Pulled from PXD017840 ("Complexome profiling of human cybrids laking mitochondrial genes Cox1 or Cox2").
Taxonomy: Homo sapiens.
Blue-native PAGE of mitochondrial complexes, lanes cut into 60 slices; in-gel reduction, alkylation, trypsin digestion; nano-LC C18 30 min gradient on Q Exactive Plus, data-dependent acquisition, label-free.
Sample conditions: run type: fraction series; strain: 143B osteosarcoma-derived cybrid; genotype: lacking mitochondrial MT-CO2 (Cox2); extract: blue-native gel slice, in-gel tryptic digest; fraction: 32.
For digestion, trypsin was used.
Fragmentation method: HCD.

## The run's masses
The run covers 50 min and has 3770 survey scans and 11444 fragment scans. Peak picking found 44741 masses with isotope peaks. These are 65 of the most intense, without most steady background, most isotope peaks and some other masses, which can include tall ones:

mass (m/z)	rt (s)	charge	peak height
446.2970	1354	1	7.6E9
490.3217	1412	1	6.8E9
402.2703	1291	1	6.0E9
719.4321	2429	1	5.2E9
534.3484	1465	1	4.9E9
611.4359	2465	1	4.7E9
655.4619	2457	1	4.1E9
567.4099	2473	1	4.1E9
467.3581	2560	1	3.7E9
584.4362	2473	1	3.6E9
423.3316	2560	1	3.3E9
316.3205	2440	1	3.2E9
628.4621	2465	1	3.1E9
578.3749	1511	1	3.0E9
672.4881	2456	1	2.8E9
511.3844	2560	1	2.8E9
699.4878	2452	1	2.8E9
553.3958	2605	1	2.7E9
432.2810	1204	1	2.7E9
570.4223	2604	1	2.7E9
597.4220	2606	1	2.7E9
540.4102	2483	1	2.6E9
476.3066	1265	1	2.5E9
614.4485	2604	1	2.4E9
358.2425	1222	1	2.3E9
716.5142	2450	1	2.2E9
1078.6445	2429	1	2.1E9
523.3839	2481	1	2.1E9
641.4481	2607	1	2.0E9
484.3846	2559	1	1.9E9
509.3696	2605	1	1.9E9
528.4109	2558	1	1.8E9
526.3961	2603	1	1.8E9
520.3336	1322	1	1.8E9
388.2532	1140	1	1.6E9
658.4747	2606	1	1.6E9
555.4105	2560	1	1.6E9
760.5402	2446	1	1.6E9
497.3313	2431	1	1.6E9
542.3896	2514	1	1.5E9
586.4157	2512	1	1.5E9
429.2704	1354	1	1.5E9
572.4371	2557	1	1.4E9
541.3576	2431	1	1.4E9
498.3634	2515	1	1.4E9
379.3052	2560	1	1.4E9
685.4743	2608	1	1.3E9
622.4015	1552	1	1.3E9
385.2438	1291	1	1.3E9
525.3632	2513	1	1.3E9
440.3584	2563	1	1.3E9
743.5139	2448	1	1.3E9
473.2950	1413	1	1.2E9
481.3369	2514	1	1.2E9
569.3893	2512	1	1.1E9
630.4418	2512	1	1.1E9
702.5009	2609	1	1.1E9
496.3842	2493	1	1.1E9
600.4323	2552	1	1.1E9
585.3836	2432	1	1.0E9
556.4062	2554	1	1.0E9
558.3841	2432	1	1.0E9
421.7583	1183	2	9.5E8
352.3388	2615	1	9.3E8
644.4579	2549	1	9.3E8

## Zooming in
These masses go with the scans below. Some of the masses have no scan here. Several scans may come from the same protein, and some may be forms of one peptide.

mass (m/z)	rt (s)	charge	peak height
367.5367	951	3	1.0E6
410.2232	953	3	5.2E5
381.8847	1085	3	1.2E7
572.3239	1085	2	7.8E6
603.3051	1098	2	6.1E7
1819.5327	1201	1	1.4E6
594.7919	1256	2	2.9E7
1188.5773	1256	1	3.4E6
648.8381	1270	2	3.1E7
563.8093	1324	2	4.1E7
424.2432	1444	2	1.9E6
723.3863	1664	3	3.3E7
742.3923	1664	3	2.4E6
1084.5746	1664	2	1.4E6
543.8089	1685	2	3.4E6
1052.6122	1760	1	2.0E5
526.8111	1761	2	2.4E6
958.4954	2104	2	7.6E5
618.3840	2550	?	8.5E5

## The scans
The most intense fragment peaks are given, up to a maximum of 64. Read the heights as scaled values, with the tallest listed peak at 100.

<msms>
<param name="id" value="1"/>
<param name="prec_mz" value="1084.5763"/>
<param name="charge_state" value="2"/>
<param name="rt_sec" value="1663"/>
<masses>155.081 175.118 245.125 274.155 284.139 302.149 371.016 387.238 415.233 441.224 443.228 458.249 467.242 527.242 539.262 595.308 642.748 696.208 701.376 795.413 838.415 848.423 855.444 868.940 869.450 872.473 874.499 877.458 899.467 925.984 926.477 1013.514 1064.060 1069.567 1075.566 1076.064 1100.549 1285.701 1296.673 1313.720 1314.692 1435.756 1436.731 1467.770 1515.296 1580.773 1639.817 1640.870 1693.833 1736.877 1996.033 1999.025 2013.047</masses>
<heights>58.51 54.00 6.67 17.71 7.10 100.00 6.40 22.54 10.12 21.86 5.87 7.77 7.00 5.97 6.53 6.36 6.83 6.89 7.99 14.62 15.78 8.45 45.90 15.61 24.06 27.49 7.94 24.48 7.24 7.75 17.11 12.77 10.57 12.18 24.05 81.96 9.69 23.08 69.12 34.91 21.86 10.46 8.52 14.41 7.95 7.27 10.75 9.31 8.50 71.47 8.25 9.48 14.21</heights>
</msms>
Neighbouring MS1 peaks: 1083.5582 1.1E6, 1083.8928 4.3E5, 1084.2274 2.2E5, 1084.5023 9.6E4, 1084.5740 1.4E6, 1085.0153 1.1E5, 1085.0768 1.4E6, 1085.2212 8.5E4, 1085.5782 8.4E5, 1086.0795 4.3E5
Peptide: GPFLPGFRPVSSAPGPGWVSR
Certainty: 99%
Source protein: 4-hydroxyphenylpyruvate dioxygenase-like protein (HPDL, Q96IR7)
Explained peaks: 302.149 b3 | 1076.064 precursor-NH3++ | 1736.877 y17-NH3 | 1296.673 y13 | 155.081 b2 | 175.118 y1 | 855.444 y8 | 872.473 b8 | 877.458 y17++ | 1075.566 precursor-H2O++ | 387.238 a4 | 274.155 a3 | 926.477 y9 | 838.415 y8-NH3 | 868.940 y17-NH3++ | 1467.770 b15 | 1013.514 y10 | 1639.817 y16-NH3 | 1435.756 y14-NH3 | 415.233 b4 | 1100.549 y11 | 1996.033 y19-H2O | 701.376 y6 | 458.249 int(PGFR) | 284.139 b3-H2O | 245.125 y2-NH3

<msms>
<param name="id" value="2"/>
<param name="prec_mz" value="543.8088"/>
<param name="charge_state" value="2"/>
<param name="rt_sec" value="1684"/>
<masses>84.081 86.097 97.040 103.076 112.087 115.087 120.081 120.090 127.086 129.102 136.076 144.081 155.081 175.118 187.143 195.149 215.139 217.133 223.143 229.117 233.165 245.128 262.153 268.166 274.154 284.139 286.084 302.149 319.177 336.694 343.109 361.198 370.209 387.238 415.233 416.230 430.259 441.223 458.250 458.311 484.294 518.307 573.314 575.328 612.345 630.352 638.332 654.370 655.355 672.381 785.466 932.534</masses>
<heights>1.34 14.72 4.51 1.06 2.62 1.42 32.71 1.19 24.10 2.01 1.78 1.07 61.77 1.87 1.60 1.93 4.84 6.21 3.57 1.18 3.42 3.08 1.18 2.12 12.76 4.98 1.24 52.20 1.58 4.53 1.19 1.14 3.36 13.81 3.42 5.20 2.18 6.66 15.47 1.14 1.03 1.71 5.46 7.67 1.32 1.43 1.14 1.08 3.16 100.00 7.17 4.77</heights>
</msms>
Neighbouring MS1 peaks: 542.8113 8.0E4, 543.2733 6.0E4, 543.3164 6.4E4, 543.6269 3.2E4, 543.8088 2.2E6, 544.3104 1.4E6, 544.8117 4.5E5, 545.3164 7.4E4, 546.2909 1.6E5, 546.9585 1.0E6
Compared with scan 1, this peptide measures about 1081.53 Da lighter. Shared peaks include scan 1's b2, b3 and b4. Moved by the same mass, divided by the ion's charge: that scan's y13 to 215.139 (y2 here), y17++ to 336.694 (y6++ here).
Peptide: GPFLPGFRPV
Certainty: 99%
Source protein: 4-hydroxyphenylpyruvate dioxygenase-like protein (HPDL, Q96IR7)
Explained peaks: 672.381 y6 | 155.081 b2 | 302.149 b3 | 120.081 imm(F) | 127.086 a2 | 458.250 int(PGFR) | 86.097 imm(L/I) | 387.238 a4 | 274.154 a3 | 575.328 y5 | 785.466 y7 | 217.133 int(PF-CO) | 284.139 b3-H2O | 215.139 y2 | 932.534 y8 | 336.694 y6++ | 415.233 b4 | 655.355 y6-NH3 | 245.128 int(PF) | 112.087 imm(R-NH3) | 268.166 int(LPG) | 518.307 y4 | 361.198 int(GFR)

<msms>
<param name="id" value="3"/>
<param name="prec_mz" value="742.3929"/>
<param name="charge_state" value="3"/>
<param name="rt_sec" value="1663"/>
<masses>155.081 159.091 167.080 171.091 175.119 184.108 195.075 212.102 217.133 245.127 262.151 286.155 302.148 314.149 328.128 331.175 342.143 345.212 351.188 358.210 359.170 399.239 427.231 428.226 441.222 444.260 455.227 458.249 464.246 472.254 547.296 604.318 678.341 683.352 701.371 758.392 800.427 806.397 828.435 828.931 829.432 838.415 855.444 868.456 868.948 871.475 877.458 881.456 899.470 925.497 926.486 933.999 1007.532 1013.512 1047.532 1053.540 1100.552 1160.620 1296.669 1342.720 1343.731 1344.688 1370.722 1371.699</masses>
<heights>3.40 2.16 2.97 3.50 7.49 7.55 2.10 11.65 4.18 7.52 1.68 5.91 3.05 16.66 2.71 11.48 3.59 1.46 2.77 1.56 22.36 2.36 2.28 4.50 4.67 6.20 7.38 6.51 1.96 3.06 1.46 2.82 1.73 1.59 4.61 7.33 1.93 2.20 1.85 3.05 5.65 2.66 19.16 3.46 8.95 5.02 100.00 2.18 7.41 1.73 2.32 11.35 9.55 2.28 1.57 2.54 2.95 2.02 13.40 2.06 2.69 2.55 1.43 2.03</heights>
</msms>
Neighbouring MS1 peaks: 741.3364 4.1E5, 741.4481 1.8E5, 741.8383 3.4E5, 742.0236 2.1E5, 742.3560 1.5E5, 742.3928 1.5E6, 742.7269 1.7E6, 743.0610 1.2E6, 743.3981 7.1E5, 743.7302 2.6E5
Relative to scan 1, this peptide measures about 57.02 Da heavier. Shared peaks include that scan's y1, y6, y8, y9, y10, y11, y13 and y17++. Moved by the same mass: that scan's b2 to 212.102, b3 to 359.170, b4 to 472.254.
Peptide: [Carbamidomethyl]-GPFLPGFRPVSSAPGPGWVSR
Certainty: 70%
Source protein: 4-hydroxyphenylpyruvate dioxygenase-like protein (HPDL, Q96IR7), if the peptide is right
Explained peaks: 877.458 y17++ | 359.170 b3 | 855.444 y8 | 1296.669 y13 | 212.102 b2 | 331.175 a3 | 933.999 y18++ | 1007.532 y19++ | 868.948 y17-NH3++ | 184.108 a2 | 245.127 y2-NH3 | 175.119 y1 | 455.227 y9-NH3++ | 758.392 y7 | 458.249 int(PGFR) | 444.260 a4 | 286.155 int(WV) | 829.432 y16++ isotope | 701.371 y6 | 428.226 y8++ | 868.456 y17-H2O++ | 155.081 int(PG) | 472.254 b4 | 828.931 y16++ | 302.148 int(PGF) | 1100.552 y11 | 604.318 y5 | 351.188 y6++ | 1343.731 a13 isotope | 838.415 y8-NH3 | 926.486 y9 | 1013.512 y10 | 159.091 imm(W) | 1342.720 a13 | 800.427 y15++ | 262.151 y2 | 358.210 int(PFL) | 547.296 y4 | 1370.722 b13

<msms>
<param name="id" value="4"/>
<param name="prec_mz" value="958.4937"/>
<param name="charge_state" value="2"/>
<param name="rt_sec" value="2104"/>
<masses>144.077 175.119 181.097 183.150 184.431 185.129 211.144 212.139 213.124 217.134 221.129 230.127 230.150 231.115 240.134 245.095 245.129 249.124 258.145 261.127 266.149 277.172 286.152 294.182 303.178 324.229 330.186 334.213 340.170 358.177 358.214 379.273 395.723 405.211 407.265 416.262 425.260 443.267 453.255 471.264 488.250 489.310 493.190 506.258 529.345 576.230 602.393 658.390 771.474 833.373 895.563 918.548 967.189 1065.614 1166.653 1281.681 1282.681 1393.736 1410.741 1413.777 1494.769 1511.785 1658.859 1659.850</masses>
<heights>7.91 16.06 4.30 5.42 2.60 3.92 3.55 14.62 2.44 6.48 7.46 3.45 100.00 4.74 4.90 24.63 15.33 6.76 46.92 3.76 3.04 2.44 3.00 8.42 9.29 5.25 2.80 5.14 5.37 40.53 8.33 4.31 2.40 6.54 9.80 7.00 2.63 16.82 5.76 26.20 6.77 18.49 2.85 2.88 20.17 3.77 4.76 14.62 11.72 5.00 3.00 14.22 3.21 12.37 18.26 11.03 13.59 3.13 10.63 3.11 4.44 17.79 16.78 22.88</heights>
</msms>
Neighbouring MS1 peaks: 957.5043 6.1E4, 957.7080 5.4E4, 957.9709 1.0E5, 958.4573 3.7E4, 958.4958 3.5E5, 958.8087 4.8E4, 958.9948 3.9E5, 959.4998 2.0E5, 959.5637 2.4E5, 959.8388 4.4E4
Peptide: [Carbamidomethyl]-SLFTEDTFFLELIQR
Certainty: 70%
Source protein: 4-hydroxyphenylpyruvate dioxygenase-like protein (HPDL, Q96IR7), if the peptide is right
Explained peaks: 230.150 a2 | 258.145 b2 | 1659.850 y13 isotope | 529.345 y4 | 1166.653 y9 | 1511.785 y12 | 1658.859 y13 | 175.119 y1 | 658.390 y5 | 918.548 y7 | 1282.681 y10 isotope | 1065.614 y8 | 771.474 y6 | 1281.681 y10 | 1410.741 y11 | 303.178 y2 | 221.129 int(FT-CO) | 416.262 y3 | 488.250 b4-H2O | 249.124 int(FT) | 405.211 b3 | 833.373 b7-H2O | 240.134 b2-H2O | 231.115 int(FT-H2O) | 1494.769 y12-NH3 | 286.152 y2-NH3 | 506.258 b4 | 493.190 int(FTED)

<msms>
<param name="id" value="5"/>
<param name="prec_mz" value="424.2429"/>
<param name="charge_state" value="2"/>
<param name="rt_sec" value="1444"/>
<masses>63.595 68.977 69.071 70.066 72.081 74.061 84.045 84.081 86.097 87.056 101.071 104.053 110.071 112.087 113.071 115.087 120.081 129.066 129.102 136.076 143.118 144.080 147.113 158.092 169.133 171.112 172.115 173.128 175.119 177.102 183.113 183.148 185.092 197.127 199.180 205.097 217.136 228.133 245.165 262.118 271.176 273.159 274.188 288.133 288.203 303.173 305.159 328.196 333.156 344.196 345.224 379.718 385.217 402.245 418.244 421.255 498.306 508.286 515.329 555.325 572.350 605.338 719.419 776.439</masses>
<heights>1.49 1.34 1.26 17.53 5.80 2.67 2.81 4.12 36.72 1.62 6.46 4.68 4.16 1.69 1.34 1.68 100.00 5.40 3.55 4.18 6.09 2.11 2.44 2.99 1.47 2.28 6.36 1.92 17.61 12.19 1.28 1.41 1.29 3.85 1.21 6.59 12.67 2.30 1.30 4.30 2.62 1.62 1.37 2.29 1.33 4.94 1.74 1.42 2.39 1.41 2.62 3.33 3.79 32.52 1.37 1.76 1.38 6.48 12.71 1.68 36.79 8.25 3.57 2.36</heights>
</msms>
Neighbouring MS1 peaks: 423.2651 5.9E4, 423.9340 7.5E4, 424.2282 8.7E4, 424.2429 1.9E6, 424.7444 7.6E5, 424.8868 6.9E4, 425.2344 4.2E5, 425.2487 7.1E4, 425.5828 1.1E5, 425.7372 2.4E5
Peptide: AGFGLGGLR
Certainty: 99%
Source protein: 4-hydroxyphenylpyruvate dioxygenase-like protein (HPDL, Q96IR7)
Explained peaks: 120.081 imm(F) | 572.350 y6 | 86.097 imm(L/I) | 402.245 y4 | 175.119 y1 | 515.329 y5 | 177.102 int(GF-CO) | 205.097 int(GF) | 101.071 a2 | 143.118 int(GL-CO) | 129.066 b2 | 262.118 int(GFG) | 385.217 y4-NH3 | 719.419 y7 | 158.092 y1-NH3 | 271.176 y2-NH3 | 345.224 y3 | 333.156 b4 | 776.439 y8 | 228.133 int(GLG) | 171.112 int(GL) | 305.159 a4 | 112.087 imm(R-NH3) | 555.325 y6-NH3 | 328.196 y3-NH3 | 498.306 y5-NH3 | 288.203 y2

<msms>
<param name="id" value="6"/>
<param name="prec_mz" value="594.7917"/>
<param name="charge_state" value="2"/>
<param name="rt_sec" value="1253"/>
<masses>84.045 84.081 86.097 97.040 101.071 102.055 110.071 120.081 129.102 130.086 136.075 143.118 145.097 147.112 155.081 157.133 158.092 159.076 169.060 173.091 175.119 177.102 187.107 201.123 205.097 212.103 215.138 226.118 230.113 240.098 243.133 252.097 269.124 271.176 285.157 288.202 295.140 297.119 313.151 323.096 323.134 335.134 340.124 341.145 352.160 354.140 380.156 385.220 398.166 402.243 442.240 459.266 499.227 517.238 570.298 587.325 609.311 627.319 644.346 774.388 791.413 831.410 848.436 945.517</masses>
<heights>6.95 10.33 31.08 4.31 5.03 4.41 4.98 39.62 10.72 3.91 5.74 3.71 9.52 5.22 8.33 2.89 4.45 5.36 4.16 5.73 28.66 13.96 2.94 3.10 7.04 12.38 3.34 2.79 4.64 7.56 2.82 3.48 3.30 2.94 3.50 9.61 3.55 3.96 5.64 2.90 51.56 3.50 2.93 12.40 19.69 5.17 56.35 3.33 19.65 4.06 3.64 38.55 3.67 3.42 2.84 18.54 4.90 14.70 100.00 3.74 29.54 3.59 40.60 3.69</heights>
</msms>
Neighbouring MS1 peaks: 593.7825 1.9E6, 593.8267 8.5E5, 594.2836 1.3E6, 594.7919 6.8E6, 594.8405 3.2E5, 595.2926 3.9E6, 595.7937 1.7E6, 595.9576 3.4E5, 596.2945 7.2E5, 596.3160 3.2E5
Peptide: [Gln->pyro-Glu]-QGATGFGQGNIR
Certainty: 99%
Source protein: 4-hydroxyphenylpyruvate dioxygenase-like protein (HPDL, Q96IR7)
Explained peaks: 644.346 y6 | 380.156 b5-H2O | 323.134 b4-H2O | 848.436 y8 | 120.081 imm(F) | 459.266 y4 | 86.097 imm(L/I) | 791.413 y7 | 175.119 y1 | 398.166 b5 | 587.325 y5 | 627.319 y6-NH3 | 177.102 int(GF-CO) | 341.145 b4 | 212.103 a3 | 288.202 y2 | 145.097 int(AT-CO) | 155.081 int(AT-H2O) | 240.098 b3 | 205.097 int(GF) | 84.045 a1 | 173.091 int(AT) | 313.151 a4 | 159.076 int(TG) | 101.071 imm(Q) | 230.113 int(GAT) | 158.092 y1-NH3 | 169.060 b2 | 402.243 y3 | 774.388 y7-NH3 | 442.240 y4-NH3 | 831.410 y8-NH3 | 285.157 int(GNI) | 385.220 y3-NH3 | 271.176 y2-NH3 | 570.298 y5-NH3

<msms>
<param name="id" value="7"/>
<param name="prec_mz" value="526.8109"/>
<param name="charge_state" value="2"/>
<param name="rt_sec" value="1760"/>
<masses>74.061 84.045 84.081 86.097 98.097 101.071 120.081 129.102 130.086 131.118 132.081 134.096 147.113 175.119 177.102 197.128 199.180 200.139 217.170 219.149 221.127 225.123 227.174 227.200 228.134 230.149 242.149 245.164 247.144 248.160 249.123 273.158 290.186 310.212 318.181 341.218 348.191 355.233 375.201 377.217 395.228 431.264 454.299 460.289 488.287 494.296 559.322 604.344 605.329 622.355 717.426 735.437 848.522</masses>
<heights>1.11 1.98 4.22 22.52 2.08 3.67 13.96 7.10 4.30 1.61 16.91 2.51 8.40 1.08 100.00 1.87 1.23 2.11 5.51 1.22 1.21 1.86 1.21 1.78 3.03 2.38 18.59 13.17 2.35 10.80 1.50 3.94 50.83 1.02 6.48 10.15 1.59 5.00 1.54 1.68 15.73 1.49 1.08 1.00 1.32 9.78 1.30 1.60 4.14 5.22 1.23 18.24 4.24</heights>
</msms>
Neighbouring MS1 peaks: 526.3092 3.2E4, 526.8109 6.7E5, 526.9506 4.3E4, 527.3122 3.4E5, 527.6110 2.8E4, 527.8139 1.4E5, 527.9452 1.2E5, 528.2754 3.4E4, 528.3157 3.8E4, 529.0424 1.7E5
Peptide: [Carbamidomethyl]-FLLQVFTK
Certainty: 90%
Source protein: 4-hydroxyphenylpyruvate dioxygenase-like protein (HPDL, Q96IR7)
Explained peaks: 177.102 a1 | 290.186 a2 | 86.097 imm(L/I) | 242.149 int(LQ) | 735.437 y6 | 395.228 y3 | 120.081 imm(F) | 248.160 y2 | 341.218 int(LQV) | 494.296 y4 | 147.113 y1 | 129.102 y1-H2O | 318.181 b2 | 622.355 y5 | 355.233 int(LLQ) | 130.086 y1-NH3 | 848.522 y7 | 84.081 imm(K-NH3) | 605.329 y5-NH3 | 101.071 imm(Q) | 228.134 int(QV) | 230.149 y2-H2O | 247.144 int(VF) | 200.139 int(QV-CO) | 84.045 imm(Q-NH3) | 377.217 y3-H2O | 604.344 y5-H2O | 348.191 int(VFT) | 375.201 int(QVF) | 249.123 int(FT) | 431.264 b3 | 488.287 int(LQVF) | 559.322 b4 | 199.180 int(LL-CO) | 717.426 y6-H2O | 219.149 int(VF-CO) | 221.127 int(FT-CO) | 227.174 int(LL) | 74.061 imm(T) | 454.299 int(LLQV)

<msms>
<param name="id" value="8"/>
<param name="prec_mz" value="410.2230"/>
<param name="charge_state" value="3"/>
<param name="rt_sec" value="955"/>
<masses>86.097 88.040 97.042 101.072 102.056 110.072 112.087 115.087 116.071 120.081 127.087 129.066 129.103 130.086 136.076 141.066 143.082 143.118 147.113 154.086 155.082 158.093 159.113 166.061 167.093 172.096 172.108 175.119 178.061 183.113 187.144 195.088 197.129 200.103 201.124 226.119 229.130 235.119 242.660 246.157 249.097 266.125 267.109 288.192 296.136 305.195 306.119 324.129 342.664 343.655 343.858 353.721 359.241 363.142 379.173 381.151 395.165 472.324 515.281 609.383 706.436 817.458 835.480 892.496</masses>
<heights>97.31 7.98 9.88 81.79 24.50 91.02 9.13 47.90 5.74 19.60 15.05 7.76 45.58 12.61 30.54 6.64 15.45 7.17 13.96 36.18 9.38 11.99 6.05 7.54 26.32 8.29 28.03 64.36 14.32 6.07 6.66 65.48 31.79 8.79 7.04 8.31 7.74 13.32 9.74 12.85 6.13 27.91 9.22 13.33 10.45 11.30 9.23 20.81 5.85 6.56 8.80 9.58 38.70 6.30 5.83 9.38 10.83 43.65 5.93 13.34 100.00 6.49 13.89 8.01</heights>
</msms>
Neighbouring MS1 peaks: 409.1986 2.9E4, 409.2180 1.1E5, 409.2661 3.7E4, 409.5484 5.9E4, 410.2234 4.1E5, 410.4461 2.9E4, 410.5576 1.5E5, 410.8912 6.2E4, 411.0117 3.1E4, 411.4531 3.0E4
Peptide: AAGH[Carbamidomethyl]EPHLLAR
Certainty: 35%
Other contenders: [Carbamidomethyl]-AAGHEPHLLAR (prob. 35%)
Source protein: 4-hydroxyphenylpyruvate dioxygenase-like protein (HPDL, Q96IR7), if the peptide is right
Explained peaks (best match): 706.436 y6 | 86.097 imm(L/I) | 110.072 imm(H) | 101.072 int(AG-CO) | 175.119 y1 | 115.087 a2 | 472.324 y4 | 359.241 y3 | 172.108 a3 | 102.056 imm(E) | 324.129 int(H[Carbamidomethyl]E) | 143.082 b2 | 835.480 y7 | 609.383 y5 | 235.119 int(PH) | 246.157 y2 | 158.093 y1-NH3 | 305.195 y5++ | 296.136 int(H[Carbamidomethyl]E-CO) | 353.721 y6++ | 381.151 int(GH[Carbamidomethyl]E) | 306.119 int(H[Carbamidomethyl]E-H2O) | 112.087 imm(R-NH3) | 343.858 y8+++ | 200.103 b3 | 129.066 int(AG) | 229.130 y2-NH3 | 363.142 int(GH[Carbamidomethyl]E-H2O) | 515.281 y8++ | 379.173 b7++

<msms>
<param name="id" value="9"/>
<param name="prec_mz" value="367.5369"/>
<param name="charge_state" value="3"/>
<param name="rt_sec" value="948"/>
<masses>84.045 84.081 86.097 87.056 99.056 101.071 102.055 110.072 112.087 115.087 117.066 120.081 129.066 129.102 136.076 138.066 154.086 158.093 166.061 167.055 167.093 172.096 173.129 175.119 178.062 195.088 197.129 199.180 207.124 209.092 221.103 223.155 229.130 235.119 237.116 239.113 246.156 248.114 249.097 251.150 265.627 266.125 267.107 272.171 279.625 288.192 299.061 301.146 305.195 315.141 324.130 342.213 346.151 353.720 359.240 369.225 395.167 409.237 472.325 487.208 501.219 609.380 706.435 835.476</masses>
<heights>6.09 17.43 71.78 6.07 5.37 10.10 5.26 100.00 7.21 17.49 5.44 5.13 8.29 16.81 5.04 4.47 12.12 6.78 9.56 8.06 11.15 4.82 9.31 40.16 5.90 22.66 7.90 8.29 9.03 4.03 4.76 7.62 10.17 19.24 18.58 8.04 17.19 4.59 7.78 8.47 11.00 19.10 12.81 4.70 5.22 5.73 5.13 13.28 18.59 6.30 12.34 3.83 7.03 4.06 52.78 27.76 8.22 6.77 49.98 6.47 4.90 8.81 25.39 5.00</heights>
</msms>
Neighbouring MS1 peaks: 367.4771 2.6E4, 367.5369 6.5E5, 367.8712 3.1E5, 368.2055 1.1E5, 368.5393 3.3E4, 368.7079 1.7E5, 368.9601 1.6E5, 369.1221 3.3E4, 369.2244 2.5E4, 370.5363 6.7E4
Peptide: AGHEPHLLAR
Certainty: 99%
Source protein: 4-hydroxyphenylpyruvate dioxygenase-like protein (HPDL, Q96IR7)
Explained peaks: 110.072 imm(H) | 86.097 imm(L/I) | 359.240 y3 | 472.325 y4 | 175.119 y1 | 706.435 y6 | 195.088 int(GH) | 235.119 int(PH) | 266.125 b3 | 305.195 y5++ | 246.156 y2 | 267.107 int(HE) | 324.130 int(GHE) | 167.093 int(GH-CO) | 229.130 y2-NH3 | 101.071 a2 | 207.124 int(PH-CO) | 609.380 y5 | 251.150 int(HL) | 129.066 b2 | 395.167 b4 | 239.113 int(HE-CO) | 249.097 int(HE-H2O) | 223.155 int(HL-CO) | 112.087 imm(R-NH3) | 158.093 y1-NH3 | 409.237 y7-H2O++ | 315.141 b6++ | 84.045 imm(E-H2O) | 102.055 imm(E) | 835.476 y7 | 501.219 int(HEPH) | 248.114 b3-H2O | 353.720 y6++ | 342.213 y3-NH3

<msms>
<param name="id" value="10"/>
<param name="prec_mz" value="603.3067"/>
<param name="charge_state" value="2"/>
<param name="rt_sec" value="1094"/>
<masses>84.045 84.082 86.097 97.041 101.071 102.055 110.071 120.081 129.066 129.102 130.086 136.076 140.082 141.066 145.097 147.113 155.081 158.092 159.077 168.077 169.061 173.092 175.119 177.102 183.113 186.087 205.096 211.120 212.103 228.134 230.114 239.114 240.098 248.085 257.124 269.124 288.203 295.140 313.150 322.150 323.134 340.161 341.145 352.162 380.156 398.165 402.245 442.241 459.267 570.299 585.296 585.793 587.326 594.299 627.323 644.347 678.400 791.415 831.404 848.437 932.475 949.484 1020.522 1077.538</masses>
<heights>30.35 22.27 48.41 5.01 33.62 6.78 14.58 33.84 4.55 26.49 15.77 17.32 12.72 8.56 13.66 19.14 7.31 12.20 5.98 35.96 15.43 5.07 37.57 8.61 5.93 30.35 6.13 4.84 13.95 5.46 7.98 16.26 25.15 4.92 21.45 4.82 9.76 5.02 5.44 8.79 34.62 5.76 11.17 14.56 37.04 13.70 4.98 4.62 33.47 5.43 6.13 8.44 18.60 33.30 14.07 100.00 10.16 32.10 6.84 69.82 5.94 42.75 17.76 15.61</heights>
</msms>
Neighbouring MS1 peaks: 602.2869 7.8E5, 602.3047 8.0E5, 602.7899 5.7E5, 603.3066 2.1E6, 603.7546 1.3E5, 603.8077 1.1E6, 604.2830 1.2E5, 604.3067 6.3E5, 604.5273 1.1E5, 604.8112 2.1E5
Compared with scan 6, the neutral mass is about 17.03 Da heavier. The peaks in common include scan 6's y1, y2, y3, y4, y5, y6, y7 and y8. Moved by the same mass: that scan's b2 to 186.087, b3 to 257.124.
Peptide: QGATGFGQGNIR
Certainty: 99%
Source protein: 4-hydroxyphenylpyruvate dioxygenase-like protein (HPDL, Q96IR7)
Explained peaks: 644.347 y6 | 848.437 y8 | 86.097 imm(L/I) | 949.484 y9 | 175.119 y1 | 168.077 b2-H2O | 120.081 imm(F) | 101.071 a1 | 459.267 y4 | 594.299 precursor-H2O++ | 791.415 y7 | 84.045 imm(Q-NH3) | 186.087 b2 | 240.098 b3-NH3 | 257.124 b3 | 587.326 y5 | 1020.522 y10 | 239.114 b3-H2O | 1077.538 y11 | 169.061 b2-NH3 | 627.323 y6-NH3 | 212.103 int(GAT-H2O) | 398.165 b5-NH3 | 145.097 int(AT-CO) | 158.092 a2 | 341.145 b4-NH3 | 288.203 y2 | 177.102 int(GF-CO) | 141.066 int(TG-H2O) | 230.114 int(GAT) | 155.081 int(AT-H2O) | 831.404 y8-NH3 | 205.096 int(GF) | 159.077 int(TG) | 340.161 b4-H2O | 228.134 int(NI) | 570.299 y5-NH3 | 173.092 int(AT) | 402.245 y3 | 442.241 y4-NH3 | 129.066 int(GA)

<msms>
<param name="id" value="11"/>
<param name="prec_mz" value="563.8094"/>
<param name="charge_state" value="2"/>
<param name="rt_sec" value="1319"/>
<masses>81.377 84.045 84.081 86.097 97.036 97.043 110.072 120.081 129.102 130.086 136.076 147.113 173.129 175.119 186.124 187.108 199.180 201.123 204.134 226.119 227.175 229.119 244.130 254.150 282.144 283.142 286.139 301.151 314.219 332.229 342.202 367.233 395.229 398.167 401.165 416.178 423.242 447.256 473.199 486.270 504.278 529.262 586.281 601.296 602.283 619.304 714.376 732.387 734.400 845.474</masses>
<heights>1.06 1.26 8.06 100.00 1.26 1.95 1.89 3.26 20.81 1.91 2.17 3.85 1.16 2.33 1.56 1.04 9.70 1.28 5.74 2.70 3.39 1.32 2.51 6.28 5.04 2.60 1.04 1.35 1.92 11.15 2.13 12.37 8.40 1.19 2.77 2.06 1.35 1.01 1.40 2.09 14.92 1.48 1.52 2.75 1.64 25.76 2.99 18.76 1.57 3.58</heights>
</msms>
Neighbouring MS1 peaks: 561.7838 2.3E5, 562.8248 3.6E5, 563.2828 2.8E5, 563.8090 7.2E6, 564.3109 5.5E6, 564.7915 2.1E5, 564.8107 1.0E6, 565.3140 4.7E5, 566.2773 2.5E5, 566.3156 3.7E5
Peptide: [Gln->pyro-Glu]-QGILLDGDKGK
Certainty: 99%
Source protein: 4-hydroxyphenylpyruvate dioxygenase-like protein (HPDL, Q96IR7)
Explained peaks: 86.097 imm(L/I) | 619.304 y6 | 129.102 y1-H2O | 732.387 y7 | 504.278 y5 | 367.233 a4 | 332.229 y3 | 199.180 int(IL-CO) | 395.229 b4 | 84.081 imm(K-NH3) | 254.150 a3 | 204.134 y2 | 282.144 b3 | 147.113 y1 | 845.474 y8 | 227.175 int(IL) | 714.376 y7-H2O | 401.165 int(LDGD) | 601.296 y6-H2O | 244.130 y5-NH3++ | 342.202 int(LLD) | 486.270 y5-H2O | 416.178 int(DGDK) | 314.219 y3-H2O | 130.086 y1-NH3 | 602.283 y6-NH3 | 186.124 y2-H2O | 301.151 y6-H2O++ | 423.242 y8++ | 229.119 int(LD) | 201.123 int(LD-CO) | 84.045 a1 | 286.139 int(LDG) | 187.108 y2-NH3 | 447.256 y4

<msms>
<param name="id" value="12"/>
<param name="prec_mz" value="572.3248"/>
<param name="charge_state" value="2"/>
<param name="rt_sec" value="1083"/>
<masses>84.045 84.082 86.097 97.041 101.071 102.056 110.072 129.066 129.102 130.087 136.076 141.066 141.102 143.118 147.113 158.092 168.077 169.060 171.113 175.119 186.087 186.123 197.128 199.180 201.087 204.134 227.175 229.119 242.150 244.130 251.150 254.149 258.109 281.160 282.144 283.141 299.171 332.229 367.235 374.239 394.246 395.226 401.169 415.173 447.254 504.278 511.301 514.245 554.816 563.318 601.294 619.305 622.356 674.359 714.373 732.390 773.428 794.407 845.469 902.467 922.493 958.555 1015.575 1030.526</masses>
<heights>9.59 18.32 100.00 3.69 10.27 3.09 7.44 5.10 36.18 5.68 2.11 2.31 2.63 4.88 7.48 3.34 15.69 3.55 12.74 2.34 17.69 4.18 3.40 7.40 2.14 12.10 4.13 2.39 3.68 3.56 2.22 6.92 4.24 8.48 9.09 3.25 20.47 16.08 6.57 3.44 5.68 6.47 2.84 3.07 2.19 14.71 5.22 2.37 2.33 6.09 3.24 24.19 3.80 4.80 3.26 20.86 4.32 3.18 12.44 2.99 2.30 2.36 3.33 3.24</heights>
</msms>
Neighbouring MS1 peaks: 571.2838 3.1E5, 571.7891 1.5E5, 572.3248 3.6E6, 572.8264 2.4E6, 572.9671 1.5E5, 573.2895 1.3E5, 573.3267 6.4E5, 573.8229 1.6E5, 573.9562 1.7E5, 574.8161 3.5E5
Relative to scan 11, the neutral mass is about 17.03 Da heavier. Recurring here: that scan's y1, y2, y3, y4, y5, y6, y7 and y8. Moved by the same mass: that scan's b3 to 299.171.
Peptide: QGILLDGDKGK
Certainty: 99%
Source protein: 4-hydroxyphenylpyruvate dioxygenase-like protein (HPDL, Q96IR7)
Explained peaks: 86.097 imm(L/I) | 129.102 y1-H2O | 619.305 y6 | 732.390 y7 | 299.171 b3 | 84.082 imm(K-NH3) | 186.087 b2 | 332.229 y3 | 168.077 b2-H2O | 504.278 y5 | 171.113 int(GI) | 845.469 y8 | 204.134 y2 | 101.071 a1 | 84.045 imm(Q-NH3) | 282.144 b3-NH3 | 281.160 b3-H2O | 147.113 y1 | 199.180 int(IL-CO) | 395.226 b4-NH3 | 563.318 precursor-H2O++ | 394.246 b4-H2O | 130.087 y1-NH3 | 143.118 int(GI-CO) | 186.123 y2-H2O | 227.175 int(IL) | 622.356 b6-H2O | 244.130 y5-NH3++ | 169.060 b2-NH3 | 158.092 a2 | 1015.575 y10 | 714.373 y7-H2O | 601.294 y6-H2O | 794.407 b8-H2O | 401.169 int(LDGD) | 229.119 int(LD) | 958.555 y9 | 922.493 b9-H2O | 447.254 y4

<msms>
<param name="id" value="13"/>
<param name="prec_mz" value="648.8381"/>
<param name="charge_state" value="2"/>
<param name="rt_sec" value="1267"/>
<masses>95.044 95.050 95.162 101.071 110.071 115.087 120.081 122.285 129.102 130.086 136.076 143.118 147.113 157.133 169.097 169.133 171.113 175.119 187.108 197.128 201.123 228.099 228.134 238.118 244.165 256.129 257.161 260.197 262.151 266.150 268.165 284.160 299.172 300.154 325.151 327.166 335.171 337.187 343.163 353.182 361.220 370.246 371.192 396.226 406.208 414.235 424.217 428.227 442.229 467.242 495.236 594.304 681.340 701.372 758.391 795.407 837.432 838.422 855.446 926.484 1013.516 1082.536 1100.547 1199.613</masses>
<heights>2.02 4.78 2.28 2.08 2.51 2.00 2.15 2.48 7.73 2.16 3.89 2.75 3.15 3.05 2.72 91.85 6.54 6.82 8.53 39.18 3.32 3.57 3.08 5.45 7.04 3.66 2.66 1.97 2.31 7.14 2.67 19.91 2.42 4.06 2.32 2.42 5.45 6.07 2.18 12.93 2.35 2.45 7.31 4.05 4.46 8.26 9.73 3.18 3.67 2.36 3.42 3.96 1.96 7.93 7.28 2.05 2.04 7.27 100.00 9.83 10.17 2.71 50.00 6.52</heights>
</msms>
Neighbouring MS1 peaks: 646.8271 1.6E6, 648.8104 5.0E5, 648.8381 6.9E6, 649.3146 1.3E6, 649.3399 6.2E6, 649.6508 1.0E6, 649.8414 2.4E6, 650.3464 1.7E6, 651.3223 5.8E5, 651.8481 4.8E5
Against scan 1, the neutral mass is about 871.48 Da lighter. The peaks in common include that scan's y1, y6, y8, y9, y10 and y11.
Peptide: PVSSAPGPGWVSR
Certainty: 99%
Source protein: 4-hydroxyphenylpyruvate dioxygenase-like protein (HPDL, Q96IR7)
Explained peaks: 855.446 y8 | 169.133 a2 | 1100.547 y11 | 197.128 b2 | 284.160 b3 | 353.182 b4-H2O | 1013.516 y10 | 926.484 y9 | 424.217 b5-H2O | 187.108 int(VS) | 414.235 a5 | 701.372 y6 | 371.192 b4 | 758.391 y7 | 838.422 y8-NH3 | 266.150 b3-H2O | 175.119 y1 | 1199.613 y12 | 238.118 int(SAP-H2O) | 594.304 int(PGPGWV) | 442.229 b5 | 256.129 int(SAP) | 495.236 int(PGPGW) | 428.227 y8++ | 169.097 int(AP) | 1082.536 y11-H2O | 361.220 y3 | 262.151 y2 | 343.163 int(SSAP) | 837.432 y8-H2O

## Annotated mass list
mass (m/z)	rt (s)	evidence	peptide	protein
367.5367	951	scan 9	AGHEPHLLAR	HPDL
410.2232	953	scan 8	AAGH[Carbamidomethyl]EPHLLAR (only a guess)	HPDL, if the peptide is right
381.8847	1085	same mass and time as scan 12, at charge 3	QGILLDGDKGK	HPDL
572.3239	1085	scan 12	QGILLDGDKGK	HPDL
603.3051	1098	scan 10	QGATGFGQGNIR	HPDL
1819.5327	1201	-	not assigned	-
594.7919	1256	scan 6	[Gln->pyro-Glu]-QGATGFGQGNIR	HPDL
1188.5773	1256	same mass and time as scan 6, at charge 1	[Gln->pyro-Glu]-QGATGFGQGNIR	HPDL
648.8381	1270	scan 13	PVSSAPGPGWVSR	HPDL
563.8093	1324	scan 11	[Gln->pyro-Glu]-QGILLDGDKGK	HPDL
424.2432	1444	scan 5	AGFGLGGLR	HPDL
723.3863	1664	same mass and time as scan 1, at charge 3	GPFLPGFRPVSSAPGPGWVSR	HPDL
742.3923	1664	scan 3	[Carbamidomethyl]-GPFLPGFRPVSSAPGPGWVSR (uncertain)	HPDL, if the peptide is right
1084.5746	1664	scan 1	GPFLPGFRPVSSAPGPGWVSR	HPDL
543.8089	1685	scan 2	GPFLPGFRPV	HPDL
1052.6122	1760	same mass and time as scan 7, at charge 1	[Carbamidomethyl]-FLLQVFTK	HPDL
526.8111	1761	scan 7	[Carbamidomethyl]-FLLQVFTK	HPDL
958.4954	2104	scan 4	[Carbamidomethyl]-SLFTEDTFFLELIQR (uncertain)	HPDL, if the peptide is right
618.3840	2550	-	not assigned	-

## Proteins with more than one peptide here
- Scans 1, 2, 5, 6, 7, 9, 10, 11, 12 and 13: 8 peptides of 4-hydroxyphenylpyruvate dioxygenase-like protein (HPDL, Q96IR7). These scans cover residues 140-160, 205-213, 300-328 and 344-355 of its 371 residues. Scans 3, 4 and 8 may belong here too.